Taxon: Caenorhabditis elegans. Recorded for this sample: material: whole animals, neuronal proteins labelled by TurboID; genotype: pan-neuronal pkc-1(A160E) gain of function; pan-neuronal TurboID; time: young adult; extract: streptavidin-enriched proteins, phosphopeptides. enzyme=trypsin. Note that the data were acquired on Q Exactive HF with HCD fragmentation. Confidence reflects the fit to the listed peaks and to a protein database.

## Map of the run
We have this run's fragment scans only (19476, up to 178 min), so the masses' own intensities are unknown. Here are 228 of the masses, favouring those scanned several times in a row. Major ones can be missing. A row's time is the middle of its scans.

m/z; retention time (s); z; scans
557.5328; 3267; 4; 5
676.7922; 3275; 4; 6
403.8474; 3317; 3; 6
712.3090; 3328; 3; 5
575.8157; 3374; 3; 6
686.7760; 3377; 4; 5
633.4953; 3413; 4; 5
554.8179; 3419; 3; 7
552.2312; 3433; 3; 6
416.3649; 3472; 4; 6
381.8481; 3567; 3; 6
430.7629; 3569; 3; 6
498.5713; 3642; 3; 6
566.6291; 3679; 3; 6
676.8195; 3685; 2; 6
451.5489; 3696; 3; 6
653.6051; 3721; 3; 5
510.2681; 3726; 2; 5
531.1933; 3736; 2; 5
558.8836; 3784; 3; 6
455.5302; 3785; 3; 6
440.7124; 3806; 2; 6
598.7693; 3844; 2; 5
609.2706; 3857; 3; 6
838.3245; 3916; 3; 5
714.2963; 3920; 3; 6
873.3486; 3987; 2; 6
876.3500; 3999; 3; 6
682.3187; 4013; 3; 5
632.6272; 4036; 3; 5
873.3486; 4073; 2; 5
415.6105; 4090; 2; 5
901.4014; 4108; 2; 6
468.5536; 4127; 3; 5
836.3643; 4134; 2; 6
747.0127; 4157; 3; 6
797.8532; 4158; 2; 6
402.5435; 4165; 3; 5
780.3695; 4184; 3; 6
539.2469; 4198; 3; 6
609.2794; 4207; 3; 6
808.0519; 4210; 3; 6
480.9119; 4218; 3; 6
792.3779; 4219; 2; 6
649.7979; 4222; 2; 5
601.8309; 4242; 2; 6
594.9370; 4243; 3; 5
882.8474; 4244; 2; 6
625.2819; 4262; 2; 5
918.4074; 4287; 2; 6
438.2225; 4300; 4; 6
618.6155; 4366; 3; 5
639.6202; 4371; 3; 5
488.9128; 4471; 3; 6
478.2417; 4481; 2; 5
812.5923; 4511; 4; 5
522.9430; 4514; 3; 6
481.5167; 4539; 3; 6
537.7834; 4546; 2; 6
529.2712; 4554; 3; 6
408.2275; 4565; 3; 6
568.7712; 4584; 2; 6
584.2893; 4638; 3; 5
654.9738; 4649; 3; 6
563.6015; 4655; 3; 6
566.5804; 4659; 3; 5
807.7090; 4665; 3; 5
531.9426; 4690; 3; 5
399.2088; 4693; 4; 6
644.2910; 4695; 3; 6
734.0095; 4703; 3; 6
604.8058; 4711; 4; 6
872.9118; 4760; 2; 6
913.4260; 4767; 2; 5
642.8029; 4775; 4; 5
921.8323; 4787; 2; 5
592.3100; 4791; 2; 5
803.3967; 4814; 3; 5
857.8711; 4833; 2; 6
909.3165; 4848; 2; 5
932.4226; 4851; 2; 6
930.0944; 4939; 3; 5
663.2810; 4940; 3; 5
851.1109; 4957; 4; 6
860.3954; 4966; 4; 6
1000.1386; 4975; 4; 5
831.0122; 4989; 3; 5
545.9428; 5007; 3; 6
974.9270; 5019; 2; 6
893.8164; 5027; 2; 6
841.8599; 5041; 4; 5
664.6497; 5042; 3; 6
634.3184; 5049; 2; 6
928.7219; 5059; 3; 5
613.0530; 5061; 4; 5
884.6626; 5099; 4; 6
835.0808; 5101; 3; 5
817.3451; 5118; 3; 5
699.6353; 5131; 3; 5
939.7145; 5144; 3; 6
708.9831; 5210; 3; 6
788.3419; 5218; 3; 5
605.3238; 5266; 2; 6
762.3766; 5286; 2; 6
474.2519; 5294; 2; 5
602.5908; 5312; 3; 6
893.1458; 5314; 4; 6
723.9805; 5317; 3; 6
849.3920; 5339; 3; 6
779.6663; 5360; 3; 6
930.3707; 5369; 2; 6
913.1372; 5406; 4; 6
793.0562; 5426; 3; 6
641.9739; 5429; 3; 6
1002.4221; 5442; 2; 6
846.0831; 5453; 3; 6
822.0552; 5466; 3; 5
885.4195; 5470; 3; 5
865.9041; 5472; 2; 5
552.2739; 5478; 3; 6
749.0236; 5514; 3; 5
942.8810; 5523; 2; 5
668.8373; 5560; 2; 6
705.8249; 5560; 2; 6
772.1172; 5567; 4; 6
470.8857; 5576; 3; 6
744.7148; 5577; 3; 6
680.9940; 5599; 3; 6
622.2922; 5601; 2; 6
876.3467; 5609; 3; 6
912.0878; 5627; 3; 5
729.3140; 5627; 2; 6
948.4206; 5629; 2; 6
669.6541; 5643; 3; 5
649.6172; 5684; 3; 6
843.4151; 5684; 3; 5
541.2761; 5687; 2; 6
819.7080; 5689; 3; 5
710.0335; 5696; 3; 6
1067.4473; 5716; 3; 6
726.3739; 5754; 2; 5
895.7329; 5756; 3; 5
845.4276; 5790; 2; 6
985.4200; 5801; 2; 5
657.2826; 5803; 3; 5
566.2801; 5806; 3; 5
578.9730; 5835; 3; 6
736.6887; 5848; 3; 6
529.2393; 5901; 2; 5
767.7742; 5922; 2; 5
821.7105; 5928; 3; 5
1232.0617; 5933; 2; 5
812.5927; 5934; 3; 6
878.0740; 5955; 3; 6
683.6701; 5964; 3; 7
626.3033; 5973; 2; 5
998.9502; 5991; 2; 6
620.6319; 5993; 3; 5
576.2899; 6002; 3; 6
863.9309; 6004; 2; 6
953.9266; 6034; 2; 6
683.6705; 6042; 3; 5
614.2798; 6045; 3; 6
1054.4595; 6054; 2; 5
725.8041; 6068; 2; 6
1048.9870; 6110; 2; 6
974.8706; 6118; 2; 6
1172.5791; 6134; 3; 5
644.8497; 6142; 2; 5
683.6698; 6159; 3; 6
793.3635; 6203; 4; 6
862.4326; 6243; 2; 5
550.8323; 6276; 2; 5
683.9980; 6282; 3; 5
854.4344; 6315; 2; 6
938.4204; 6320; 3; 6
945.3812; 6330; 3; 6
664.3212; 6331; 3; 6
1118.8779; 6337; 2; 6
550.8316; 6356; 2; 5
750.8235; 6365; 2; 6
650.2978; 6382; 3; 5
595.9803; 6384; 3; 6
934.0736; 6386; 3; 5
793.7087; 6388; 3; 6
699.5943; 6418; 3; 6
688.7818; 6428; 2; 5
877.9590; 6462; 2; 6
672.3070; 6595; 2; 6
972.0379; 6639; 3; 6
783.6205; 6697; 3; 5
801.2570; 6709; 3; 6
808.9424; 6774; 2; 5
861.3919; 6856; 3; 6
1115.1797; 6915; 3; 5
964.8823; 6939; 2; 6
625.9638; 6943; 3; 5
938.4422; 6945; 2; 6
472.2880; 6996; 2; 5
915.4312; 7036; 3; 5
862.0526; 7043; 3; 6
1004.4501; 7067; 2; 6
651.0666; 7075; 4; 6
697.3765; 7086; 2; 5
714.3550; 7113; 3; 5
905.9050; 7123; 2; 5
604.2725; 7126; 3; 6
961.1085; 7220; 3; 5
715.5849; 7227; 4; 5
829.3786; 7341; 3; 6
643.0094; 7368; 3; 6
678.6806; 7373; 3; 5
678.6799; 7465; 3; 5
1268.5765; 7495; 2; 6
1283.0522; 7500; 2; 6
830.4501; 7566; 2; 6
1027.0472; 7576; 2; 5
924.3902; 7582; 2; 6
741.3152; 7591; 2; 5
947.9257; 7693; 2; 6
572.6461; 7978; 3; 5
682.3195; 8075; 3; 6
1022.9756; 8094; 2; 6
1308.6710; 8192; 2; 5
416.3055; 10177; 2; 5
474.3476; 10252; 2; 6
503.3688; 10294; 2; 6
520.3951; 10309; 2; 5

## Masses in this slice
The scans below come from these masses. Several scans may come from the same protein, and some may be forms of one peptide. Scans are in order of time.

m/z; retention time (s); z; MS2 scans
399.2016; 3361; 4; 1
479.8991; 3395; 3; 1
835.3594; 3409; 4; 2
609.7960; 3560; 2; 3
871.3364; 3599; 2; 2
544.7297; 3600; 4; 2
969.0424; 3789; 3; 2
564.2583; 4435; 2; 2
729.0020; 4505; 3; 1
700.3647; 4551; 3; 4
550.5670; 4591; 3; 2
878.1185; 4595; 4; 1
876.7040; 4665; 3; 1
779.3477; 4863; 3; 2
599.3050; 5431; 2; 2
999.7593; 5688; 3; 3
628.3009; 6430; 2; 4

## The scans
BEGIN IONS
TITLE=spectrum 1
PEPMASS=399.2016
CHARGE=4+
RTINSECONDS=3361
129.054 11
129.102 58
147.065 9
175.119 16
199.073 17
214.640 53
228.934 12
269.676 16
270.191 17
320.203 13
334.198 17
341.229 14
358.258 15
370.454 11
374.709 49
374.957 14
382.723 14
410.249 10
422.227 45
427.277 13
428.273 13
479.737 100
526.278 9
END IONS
Proposed sequence: RLAS(+79.97)KDSNVDRPR - very strong
Peak assignments:
m/z 175.119: y1
m/z 214.640: y3^2
m/z 269.676: b5-H3PO4^2
m/z 270.191: b2
m/z 341.229: b3
m/z 374.709: precursor-H3PO4^4
m/z 374.957: precursor-H3PO4^4 iso1
m/z 410.249: b4-H3PO4
m/z 422.227: y7^2
m/z 428.273: y3
m/z 479.737: y8^2
m/z 526.278: y4-NH3

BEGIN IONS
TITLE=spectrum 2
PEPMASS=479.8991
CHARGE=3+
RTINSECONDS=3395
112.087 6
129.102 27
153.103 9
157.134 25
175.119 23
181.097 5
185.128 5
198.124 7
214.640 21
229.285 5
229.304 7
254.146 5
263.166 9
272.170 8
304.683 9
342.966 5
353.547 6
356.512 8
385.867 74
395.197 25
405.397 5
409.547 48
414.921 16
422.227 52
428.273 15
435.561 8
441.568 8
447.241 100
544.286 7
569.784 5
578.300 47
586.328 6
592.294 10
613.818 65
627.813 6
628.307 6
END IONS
Against scan 1, this peptide measures about 156.10 Da lighter. The peaks in common include scan 1's y1, y3, y3^2 and y7^2. Moved by the same mass: scan 1's b3 to 185.128 (b2 here).
Proposed sequence: LAS(+79.97)KDSNVDRPR - very strong
Peak assignments:
m/z 112.087: R-NH3 immonium
m/z 157.134: a2
m/z 175.119: y1
m/z 185.128: b2
m/z 214.640: y3^2
m/z 272.170: y2
m/z 422.227: y7^2
m/z 428.273: y3
m/z 447.241: precursor-H3PO4^3
m/z 578.300: y10-H3PO4^2
m/z 613.818: y11-H3PO4^2

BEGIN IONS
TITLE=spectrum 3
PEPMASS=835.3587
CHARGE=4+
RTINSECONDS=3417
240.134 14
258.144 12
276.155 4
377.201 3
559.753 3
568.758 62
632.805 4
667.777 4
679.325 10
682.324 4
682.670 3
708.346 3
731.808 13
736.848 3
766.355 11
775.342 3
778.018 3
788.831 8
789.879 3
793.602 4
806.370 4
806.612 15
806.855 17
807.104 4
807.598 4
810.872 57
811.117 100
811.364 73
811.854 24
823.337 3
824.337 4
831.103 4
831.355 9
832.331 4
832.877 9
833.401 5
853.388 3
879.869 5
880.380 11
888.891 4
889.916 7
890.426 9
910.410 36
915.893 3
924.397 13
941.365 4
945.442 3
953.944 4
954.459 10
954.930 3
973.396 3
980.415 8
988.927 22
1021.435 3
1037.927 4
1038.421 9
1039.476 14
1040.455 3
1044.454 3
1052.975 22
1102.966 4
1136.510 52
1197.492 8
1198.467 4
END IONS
Proposed sequence: S(+79.97)GGDDDRQQQQHQNSIAEKPEGSSSGSATEK - very strong
Peak assignments:
m/z 258.144: y2-H2O
m/z 276.155: y2
m/z 377.201: y3
m/z 559.753: y12-H2O^2
m/z 568.758: y12^2
m/z 632.805: y13^2
m/z 667.777: b12-H3PO4^2
m/z 679.325: y7
m/z 731.808: b13-H3PO4^2
m/z 766.355: y8
m/z 788.831: b14-H3PO4^2
m/z 810.872: precursor-H3PO4^4
m/z 811.117: precursor-H3PO4^4 iso1
m/z 811.364: precursor-H3PO4^4 iso2
m/z 831.103: precursor-NH3^4
m/z 831.355: precursor-NH3^4 iso1
m/z 832.331: b15-H3PO4^2
m/z 853.388: y9
m/z 888.891: b16-H3PO4^2
m/z 889.916: y18^2
m/z 910.410: y10
m/z 924.397: b17-H3PO4^2
m/z 941.365: b9-H3PO4
m/z 945.442: y19-NH3^2
m/z 953.944: y19^2
m/z 973.396: b17^2
m/z 988.927: b18-H3PO4^2
m/z 1021.435: y11-H2O
m/z 1037.927: b18^2
m/z 1038.421: b18^2 iso1
m/z 1052.975: b19-H3PO4^2
m/z 1136.510: y12
m/z 1197.492: b11-H3PO4

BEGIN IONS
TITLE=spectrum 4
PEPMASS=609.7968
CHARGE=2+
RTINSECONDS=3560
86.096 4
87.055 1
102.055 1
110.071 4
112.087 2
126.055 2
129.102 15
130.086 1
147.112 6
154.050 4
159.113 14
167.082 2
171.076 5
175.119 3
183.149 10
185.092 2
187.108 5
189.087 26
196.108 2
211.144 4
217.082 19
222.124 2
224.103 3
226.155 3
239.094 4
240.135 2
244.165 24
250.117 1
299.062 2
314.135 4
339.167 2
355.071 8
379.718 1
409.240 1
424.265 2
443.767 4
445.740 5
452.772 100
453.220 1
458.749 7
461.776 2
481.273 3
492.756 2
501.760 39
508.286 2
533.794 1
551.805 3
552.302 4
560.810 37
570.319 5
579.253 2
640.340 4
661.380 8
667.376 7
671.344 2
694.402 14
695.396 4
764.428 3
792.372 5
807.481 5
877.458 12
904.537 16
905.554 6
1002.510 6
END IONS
Proposed sequence: SEPIGRPAS(+79.97)PK - very strong
Peak assignments:
m/z 86.096: L/I immonium
m/z 102.055: E immonium
m/z 112.087: R-NH3 immonium
m/z 129.102: y1-H2O
m/z 130.086: y1-NH3
m/z 147.112: y1
m/z 183.149: int PI-CO
m/z 189.087: a2
m/z 211.144: int PI
m/z 217.082: b2
m/z 226.155: y2-H2O
m/z 244.165: y2
m/z 314.135: b3
m/z 424.265: int PIGR
m/z 452.772: y9-H3PO4^2
m/z 481.273: y5-H3PO4
m/z 492.756: y9-H2O^2
m/z 501.760: y9^2
m/z 560.810: precursor-H3PO4^2
m/z 579.253: y5
m/z 640.340: b6
m/z 694.402: y7-H3PO4
m/z 792.372: y7
m/z 807.481: y8-H3PO4
m/z 877.458: b9-H3PO4
m/z 904.537: y9-H3PO4
m/z 1002.510: y9

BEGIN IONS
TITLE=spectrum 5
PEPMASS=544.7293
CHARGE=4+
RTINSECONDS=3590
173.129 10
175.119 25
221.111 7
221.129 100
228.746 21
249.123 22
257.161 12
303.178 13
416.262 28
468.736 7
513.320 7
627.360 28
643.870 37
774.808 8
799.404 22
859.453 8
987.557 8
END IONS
Proposed sequence: QNS(+79.97)SGRDDYHHGN(+0.98)GGPLQR - strong
Peak assignments:
m/z 175.119: y1
m/z 257.161: y4^2
m/z 303.178: y2
m/z 416.262: y3
m/z 468.736: y9^2
m/z 513.320: y4
m/z 627.360: y6
m/z 799.404: y8

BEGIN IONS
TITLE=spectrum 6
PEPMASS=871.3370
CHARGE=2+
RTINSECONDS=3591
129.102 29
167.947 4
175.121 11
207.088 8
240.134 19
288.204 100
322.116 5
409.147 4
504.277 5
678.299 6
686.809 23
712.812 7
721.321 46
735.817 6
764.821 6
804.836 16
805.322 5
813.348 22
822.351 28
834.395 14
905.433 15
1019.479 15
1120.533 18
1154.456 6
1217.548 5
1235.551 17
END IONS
Proposed sequence: DSS(+79.97)HDTNASNETDIR - moderate; DS(+79.97)SHDTNASNETDIR - very weak
The fragments leave the site open.
Peak assignments, taking the likeliest candidate:
m/z 175.121: y1
m/z 288.204: y2
m/z 409.147: b4-H3PO4
m/z 504.277: y4
m/z 678.299: y12-NH3^2
m/z 686.809: y12^2
m/z 721.321: y13-H3PO4^2
m/z 805.322: y14-NH3^2
m/z 822.351: precursor-H3PO4^2
m/z 834.395: y7
m/z 905.433: y8
m/z 1019.479: y9
m/z 1120.533: y10
m/z 1217.548: y11-H2O
m/z 1235.551: y11

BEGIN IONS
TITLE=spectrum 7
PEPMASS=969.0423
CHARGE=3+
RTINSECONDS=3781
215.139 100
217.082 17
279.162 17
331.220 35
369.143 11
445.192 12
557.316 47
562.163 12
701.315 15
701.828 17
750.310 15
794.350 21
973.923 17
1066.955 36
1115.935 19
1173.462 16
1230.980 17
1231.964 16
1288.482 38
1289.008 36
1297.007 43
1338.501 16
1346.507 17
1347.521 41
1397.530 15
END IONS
Proposed sequence: ITDDDDGETEEADGGETTENSS(+79.97)PERR - moderate
Peak assignments:
m/z 215.139: b2
m/z 217.082: int TD
m/z 279.162: y4^2
m/z 331.220: y2
m/z 445.192: b4
m/z 557.316: y4
m/z 701.315: y13-H3PO4^2
m/z 750.310: y13^2
m/z 794.350: y15-H3PO4^2
m/z 973.923: y18-H3PO4^2
m/z 1066.955: y20-H3PO4^2
m/z 1115.935: y20^2
m/z 1173.462: y21^2
m/z 1230.980: y22^2
m/z 1288.482: y23^2
m/z 1297.007: y24-H3PO4^2
m/z 1347.521: y25-H3PO4^2

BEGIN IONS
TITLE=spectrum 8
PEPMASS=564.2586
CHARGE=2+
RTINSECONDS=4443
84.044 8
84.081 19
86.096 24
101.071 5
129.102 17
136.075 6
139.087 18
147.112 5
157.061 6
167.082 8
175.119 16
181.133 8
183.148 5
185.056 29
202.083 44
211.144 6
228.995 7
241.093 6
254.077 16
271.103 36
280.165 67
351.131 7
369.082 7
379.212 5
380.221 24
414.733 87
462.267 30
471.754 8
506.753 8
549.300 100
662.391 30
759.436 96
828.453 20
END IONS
Proposed sequence: SNS(+79.97)PLSSSLR - very strong
Peak assignments:
m/z 86.096: L/I immonium
m/z 175.119: y1
m/z 183.148: int PL-CO
m/z 185.056: b2-NH3
m/z 202.083: b2
m/z 211.144: int PL
m/z 271.103: b3-H3PO4
m/z 369.082: b3
m/z 380.221: y7^2
m/z 414.733: y8-H3PO4^2
m/z 462.267: y4
m/z 471.754: y9-H3PO4^2
m/z 549.300: y5
m/z 759.436: y7
m/z 828.453: y8-H3PO4

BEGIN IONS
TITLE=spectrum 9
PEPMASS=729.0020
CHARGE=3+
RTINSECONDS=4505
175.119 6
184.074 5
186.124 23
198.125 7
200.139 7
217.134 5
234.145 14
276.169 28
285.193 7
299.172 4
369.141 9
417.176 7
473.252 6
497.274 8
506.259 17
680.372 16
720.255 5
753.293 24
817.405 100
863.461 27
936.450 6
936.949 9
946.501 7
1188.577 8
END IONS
Proposed sequence: KST(+79.97)GGGANPFGDAKPVDTETR - weak; KS(+79.97)TGGGANPFGDAKPVDTETR - weak
The fragments leave the site open.
Peak assignments, taking the likeliest candidate:
m/z 175.119: y1
m/z 198.125: b2-H2O
m/z 200.139: int AK
m/z 276.169: y2
m/z 299.172: b3-H3PO4
m/z 417.176: int PFGD
m/z 473.252: y8^2
m/z 506.259: y4
m/z 753.293: b8
m/z 817.405: y7
m/z 936.450: y19-H3PO4^2
m/z 936.949: y19-H3PO4^2 iso1
m/z 1188.577: y11

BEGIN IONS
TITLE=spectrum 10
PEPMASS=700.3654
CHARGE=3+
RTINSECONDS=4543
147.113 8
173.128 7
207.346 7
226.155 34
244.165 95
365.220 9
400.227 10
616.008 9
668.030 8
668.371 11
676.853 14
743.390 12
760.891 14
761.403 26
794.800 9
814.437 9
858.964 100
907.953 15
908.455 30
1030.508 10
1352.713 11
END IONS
Proposed sequence: GVKPVVS(+79.97)PPKTDAPSVSEPK - strong
Peak assignments:
m/z 147.113: y1
m/z 226.155: y2-H2O
m/z 244.165: y2
m/z 365.220: b4-NH3
m/z 676.853: y13^2
m/z 743.390: y7
m/z 760.891: y15-H3PO4^2
m/z 814.437: y8
m/z 858.964: y17-H3PO4^2
m/z 907.953: y17^2
m/z 908.455: y17^2 iso1
m/z 1030.508: y10
m/z 1352.713: y13

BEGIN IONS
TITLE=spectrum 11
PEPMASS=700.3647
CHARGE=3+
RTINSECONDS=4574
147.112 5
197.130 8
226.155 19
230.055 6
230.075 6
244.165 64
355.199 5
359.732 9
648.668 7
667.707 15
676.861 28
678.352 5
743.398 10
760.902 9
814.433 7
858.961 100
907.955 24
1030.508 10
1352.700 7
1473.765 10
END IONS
Same precursor as scan 10. Shared peaks include scan 10's y1, y2, y7, y8, y10, y13, y13^2 and y17^2.
Proposed sequence: GVKPVVS(+79.97)PPKTDAPSVSEPK - strong
Peak assignments:
m/z 147.112: y1
m/z 197.130: int PV
m/z 226.155: y2-H2O
m/z 244.165: y2
m/z 355.199: y3-H2O
m/z 667.707: precursor-H3PO4^3
m/z 676.861: y13^2
m/z 743.398: y7
m/z 760.902: y15-H3PO4^2
m/z 814.433: y8
m/z 858.961: y17-H3PO4^2
m/z 907.955: y17^2
m/z 1030.508: y10
m/z 1352.700: y13

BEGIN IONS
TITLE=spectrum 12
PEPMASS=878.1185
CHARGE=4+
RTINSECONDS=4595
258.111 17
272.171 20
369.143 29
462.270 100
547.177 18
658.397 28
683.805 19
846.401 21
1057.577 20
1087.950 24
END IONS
Proposed sequence: SSTEANNENDTTASDQSSPHQHSAMGS(+79.97)PVPFAK - very weak; SSTEANNENDTTASDQSS(+79.97)PHQHSAMGSPVPFAK - very weak
The fragments leave the site open.
Peak assignments, taking the likeliest candidate:
m/z 258.111: b3-H2O
m/z 462.270: y4
m/z 658.397: y6
m/z 1087.950: y20^2

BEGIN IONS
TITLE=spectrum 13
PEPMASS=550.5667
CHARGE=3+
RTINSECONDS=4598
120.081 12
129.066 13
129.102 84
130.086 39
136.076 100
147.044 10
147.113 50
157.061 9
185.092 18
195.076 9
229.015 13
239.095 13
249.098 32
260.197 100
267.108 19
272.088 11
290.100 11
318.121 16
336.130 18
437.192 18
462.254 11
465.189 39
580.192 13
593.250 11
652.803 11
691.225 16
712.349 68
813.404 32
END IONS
Proposed sequence: EHS(+79.97)FQQTYSSDLK - very strong
Peak assignments:
m/z 120.081: F immonium
m/z 129.102: y1-H2O
m/z 130.086: y1-NH3
m/z 136.076: Y immonium
m/z 147.113: y1
m/z 249.098: b2-H2O
m/z 260.197: y2
m/z 267.108: b2
m/z 272.088: int SSD-H2O
m/z 290.100: int SSD
m/z 336.130: b3-H3PO4
m/z 462.254: y4
m/z 580.192: int HS(+79.97)FQ
m/z 691.225: b5-H2O
m/z 712.349: y6
m/z 813.404: y7

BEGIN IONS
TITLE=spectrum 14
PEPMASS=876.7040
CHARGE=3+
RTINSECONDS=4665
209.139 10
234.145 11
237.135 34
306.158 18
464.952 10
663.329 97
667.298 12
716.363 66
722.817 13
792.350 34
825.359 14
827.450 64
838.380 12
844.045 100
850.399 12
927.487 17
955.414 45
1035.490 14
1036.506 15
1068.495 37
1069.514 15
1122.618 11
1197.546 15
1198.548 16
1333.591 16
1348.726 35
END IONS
Proposed sequence: RIYDDEYLEGGS(+79.97)DDEKPASSSSK - strong
Peak assignments:
m/z 234.145: y2
m/z 663.329: y7
m/z 667.298: y14-H3PO4^2
m/z 792.350: b6
m/z 844.045: precursor-H3PO4^3
m/z 955.414: b7
m/z 1035.490: y10
m/z 1068.495: b8
m/z 1197.546: b9
m/z 1198.548: b9 iso1
m/z 1333.591: y14-H3PO4

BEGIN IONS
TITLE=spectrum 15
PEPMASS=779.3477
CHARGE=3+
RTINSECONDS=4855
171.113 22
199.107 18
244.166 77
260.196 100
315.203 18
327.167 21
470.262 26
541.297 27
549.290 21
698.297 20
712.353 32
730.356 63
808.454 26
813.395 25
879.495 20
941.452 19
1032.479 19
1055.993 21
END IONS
Compared with scan 13, this peptide measures about 686.34 Da heavier. Recurring here: that scan's y2, y6 and y7.
Proposed sequence: GAPTTMKEHS(+79.97)FQQTYSSDLK - weak; GAPTT(+79.97)MKEHSFQQTYSSDLK - very weak; GAPT(+79.97)TMKEHSFQQTYSSDLK - very weak
The fragments leave the site open.
Peak assignments, taking the likeliest candidate:
m/z 171.113: int PT-CO
m/z 199.107: int PT
m/z 260.196: y2
m/z 327.167: b4
m/z 549.290: y5
m/z 698.297: b12^2
m/z 712.353: y6
m/z 813.395: y7
m/z 941.452: y8

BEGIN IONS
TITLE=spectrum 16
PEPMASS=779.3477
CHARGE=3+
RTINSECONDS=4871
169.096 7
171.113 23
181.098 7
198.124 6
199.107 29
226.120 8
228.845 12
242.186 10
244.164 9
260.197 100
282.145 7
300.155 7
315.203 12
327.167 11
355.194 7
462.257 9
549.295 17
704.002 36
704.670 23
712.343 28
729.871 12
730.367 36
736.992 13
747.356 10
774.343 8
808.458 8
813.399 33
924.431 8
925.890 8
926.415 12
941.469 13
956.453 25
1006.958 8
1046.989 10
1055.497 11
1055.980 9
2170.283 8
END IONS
Against scan 13, this peptide measures about 686.34 Da heavier. Recurring here: that scan's y2, y4, y6 and y7.
Proposed sequence: GAPTTMKEHS(+79.97)FQQTYSSDLK - moderate; GAPTT(+79.97)MKEHSFQQTYSSDLK - very weak
The fragments leave the site open.
Peak assignments, taking the likeliest candidate:
m/z 169.096: int AP
m/z 171.113: int PT-CO
m/z 181.098: int PT-H2O
m/z 198.124: a3
m/z 199.107: int PT
m/z 226.120: b3
m/z 242.186: y2-H2O
m/z 260.197: y2
m/z 282.145: int PTT-H2O
m/z 300.155: int PTT
m/z 327.167: b4
m/z 462.257: y4
m/z 549.295: y5
m/z 712.343: y6
m/z 813.399: y7
m/z 924.431: y8-NH3
m/z 941.469: y8
m/z 956.453: y16-H3PO4^2
m/z 1006.958: y17-H3PO4^2
m/z 1055.497: y18-H3PO4^2
m/z 1055.980: y17^2

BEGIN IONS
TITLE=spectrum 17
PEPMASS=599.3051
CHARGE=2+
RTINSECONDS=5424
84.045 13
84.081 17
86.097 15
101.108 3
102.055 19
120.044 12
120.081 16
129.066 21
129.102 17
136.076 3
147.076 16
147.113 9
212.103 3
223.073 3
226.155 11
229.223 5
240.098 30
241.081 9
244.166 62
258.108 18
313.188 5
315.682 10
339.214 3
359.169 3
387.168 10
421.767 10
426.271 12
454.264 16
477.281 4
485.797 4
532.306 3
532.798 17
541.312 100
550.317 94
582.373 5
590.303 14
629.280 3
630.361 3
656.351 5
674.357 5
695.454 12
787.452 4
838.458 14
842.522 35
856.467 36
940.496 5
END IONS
Proposed sequence: EQFLRLS(+79.97)PK - very strong
Peak assignments:
m/z 84.045: E-H2O immonium
m/z 84.081: K-NH3 immonium
m/z 86.097: L/I immonium
m/z 101.108: K immonium
m/z 102.055: a1
m/z 120.081: F immonium
m/z 129.102: y1-H2O
m/z 147.113: y1
m/z 226.155: y2-H2O
m/z 240.098: b2-H2O
m/z 241.081: b2-NH3
m/z 244.166: y2
m/z 258.108: b2
m/z 313.188: y3-H3PO4
m/z 387.168: b3-H2O
m/z 421.767: y7-H3PO4^2
m/z 426.271: y4-H3PO4
m/z 485.797: y8-H3PO4^2
m/z 550.317: precursor-H3PO4^2
m/z 582.373: y5-H3PO4
m/z 590.303: precursor-H2O^2
m/z 656.351: b5-H2O
m/z 674.357: b5
m/z 695.454: y6-H3PO4
m/z 787.452: b6
m/z 842.522: y7-H3PO4
m/z 856.467: b7-H3PO4
m/z 940.496: y7

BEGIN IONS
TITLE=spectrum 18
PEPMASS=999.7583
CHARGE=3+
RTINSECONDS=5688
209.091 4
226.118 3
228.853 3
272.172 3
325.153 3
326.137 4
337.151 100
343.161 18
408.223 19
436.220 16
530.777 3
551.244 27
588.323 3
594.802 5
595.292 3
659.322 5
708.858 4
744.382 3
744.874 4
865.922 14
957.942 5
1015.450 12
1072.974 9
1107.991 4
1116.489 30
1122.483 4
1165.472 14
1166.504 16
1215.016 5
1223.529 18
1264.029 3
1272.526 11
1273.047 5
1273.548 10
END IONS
Proposed sequence: EPQVDVSDDS(+79.97)DNEAVEQELTEEQRR - very strong
Peak assignments:
m/z 209.091: b2-H2O
m/z 226.118: int PQ
m/z 337.151: b3-H2O
m/z 343.161: int QVD
m/z 436.220: b4-H2O
m/z 530.777: y8^2
m/z 551.244: b5-H2O
m/z 588.323: y4
m/z 594.802: y9^2
m/z 659.322: y10^2
m/z 708.858: y11^2
m/z 744.382: y12^2
m/z 865.922: y14^2
m/z 957.942: y16-H3PO4^2
m/z 1015.450: y17-H3PO4^2
m/z 1072.974: y18-H3PO4^2
m/z 1116.489: y19-H3PO4^2
m/z 1165.472: y19^2
m/z 1215.016: y20^2
m/z 1223.529: y21-H3PO4^2
m/z 1264.029: y21-NH3^2
m/z 1272.526: y21^2

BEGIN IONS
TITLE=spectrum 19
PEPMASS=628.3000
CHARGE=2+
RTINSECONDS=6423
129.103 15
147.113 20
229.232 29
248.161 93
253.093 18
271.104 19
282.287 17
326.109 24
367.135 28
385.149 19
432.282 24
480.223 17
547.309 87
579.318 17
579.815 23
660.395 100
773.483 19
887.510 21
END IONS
Proposed sequence: SS(+79.97)NNLIDAITK - moderate; S(+79.97)SNNLIDAITK - very weak
The fragments leave the site open.
Peak assignments, taking the likeliest candidate:
m/z 129.103: y1-H2O
m/z 147.113: y1
m/z 248.161: y2
m/z 271.104: b3-H3PO4
m/z 385.149: b4-H3PO4
m/z 432.282: y4
m/z 547.309: y5
m/z 579.318: precursor-H3PO4^2
m/z 579.815: precursor-H3PO4^2 iso1
m/z 660.395: y6
m/z 773.483: y7

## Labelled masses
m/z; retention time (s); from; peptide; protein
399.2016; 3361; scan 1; RLAS(+79.97)KDSNVDRPR; ntl-3
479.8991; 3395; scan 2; LAS(+79.97)KDSNVDRPR; ntl-3
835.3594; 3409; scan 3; S(+79.97)GGDDDRQQQQHQNSIAEKPEGSSSGSATEK; RRM domain-containing protein (H2L0A8)
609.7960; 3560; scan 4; SEPIGRPAS(+79.97)PK; let-363
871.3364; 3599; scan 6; DSS(+79.97)HDTNASNETDIR (site uncertain); maco-1
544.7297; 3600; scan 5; QNS(+79.97)SGRDDYHHGN(+0.98)GGPLQR; RRM domain-containing protein (H2L0A8)
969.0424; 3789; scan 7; ITDDDDGETEEADGGETTENSS(+79.97)PERR (uncertain); RRM domain-containing protein (H2L0A8), if the peptide is right
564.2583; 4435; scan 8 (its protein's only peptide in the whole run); SNS(+79.97)PLSSSLR; C06A5.3 (rests on one peptide)
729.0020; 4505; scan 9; KST(+79.97)GGGANPFGDAKPVDTETR (site uncertain); RRM domain-containing protein (H2L0A8)
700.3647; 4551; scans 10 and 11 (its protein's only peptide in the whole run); GVKPVVS(+79.97)PPKTDAPSVSEPK; egl-45 (rests on one peptide)
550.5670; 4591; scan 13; EHS(+79.97)FQQTYSSDLK; let-363
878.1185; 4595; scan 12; SSTEANNENDTTASDQSSPHQHSAMGS(+79.97)PVPFAK (only a guess); maco-1, if the peptide is right
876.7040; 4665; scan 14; RIYDDEYLEGGS(+79.97)DDEKPASSSSK; C46F11.4
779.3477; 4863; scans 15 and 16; GAPTTMKEHS(+79.97)FQQTYSSDLK (site uncertain); let-363
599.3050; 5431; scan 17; EQFLRLS(+79.97)PK; RRM domain-containing protein (H2L0A8)
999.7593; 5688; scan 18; EPQVDVSDDS(+79.97)DNEAVEQELTEEQRR; icd-2
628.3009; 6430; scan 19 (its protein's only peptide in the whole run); SS(+79.97)NNLIDAITK (site uncertain); 1-phosphatidylinositol 4-kinase (Q9XW63) (rests on one peptide)

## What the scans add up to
- Scans 1 and 2: 2 peptides of Not3 domain-containing protein (ntl-3, G5EFX8). These scans cover residues 320-332 of its 701 residues.
- Scans 3, 5, 9 and 17: 4 peptides of RRM domain-containing protein (CELE_H05C05.1, H2L0A8). These scans cover residues 54-62, 325-343, 421-441 and 756-786 of its 903 residues. Scan 7 may belong here too.
- Scans 4, 13, 15 and 16: 3 peptides of Target of rapamycin homolog (let-363, Q95Q95). These scans cover residues 555-565 and 2236-2255 of its 2697 residues.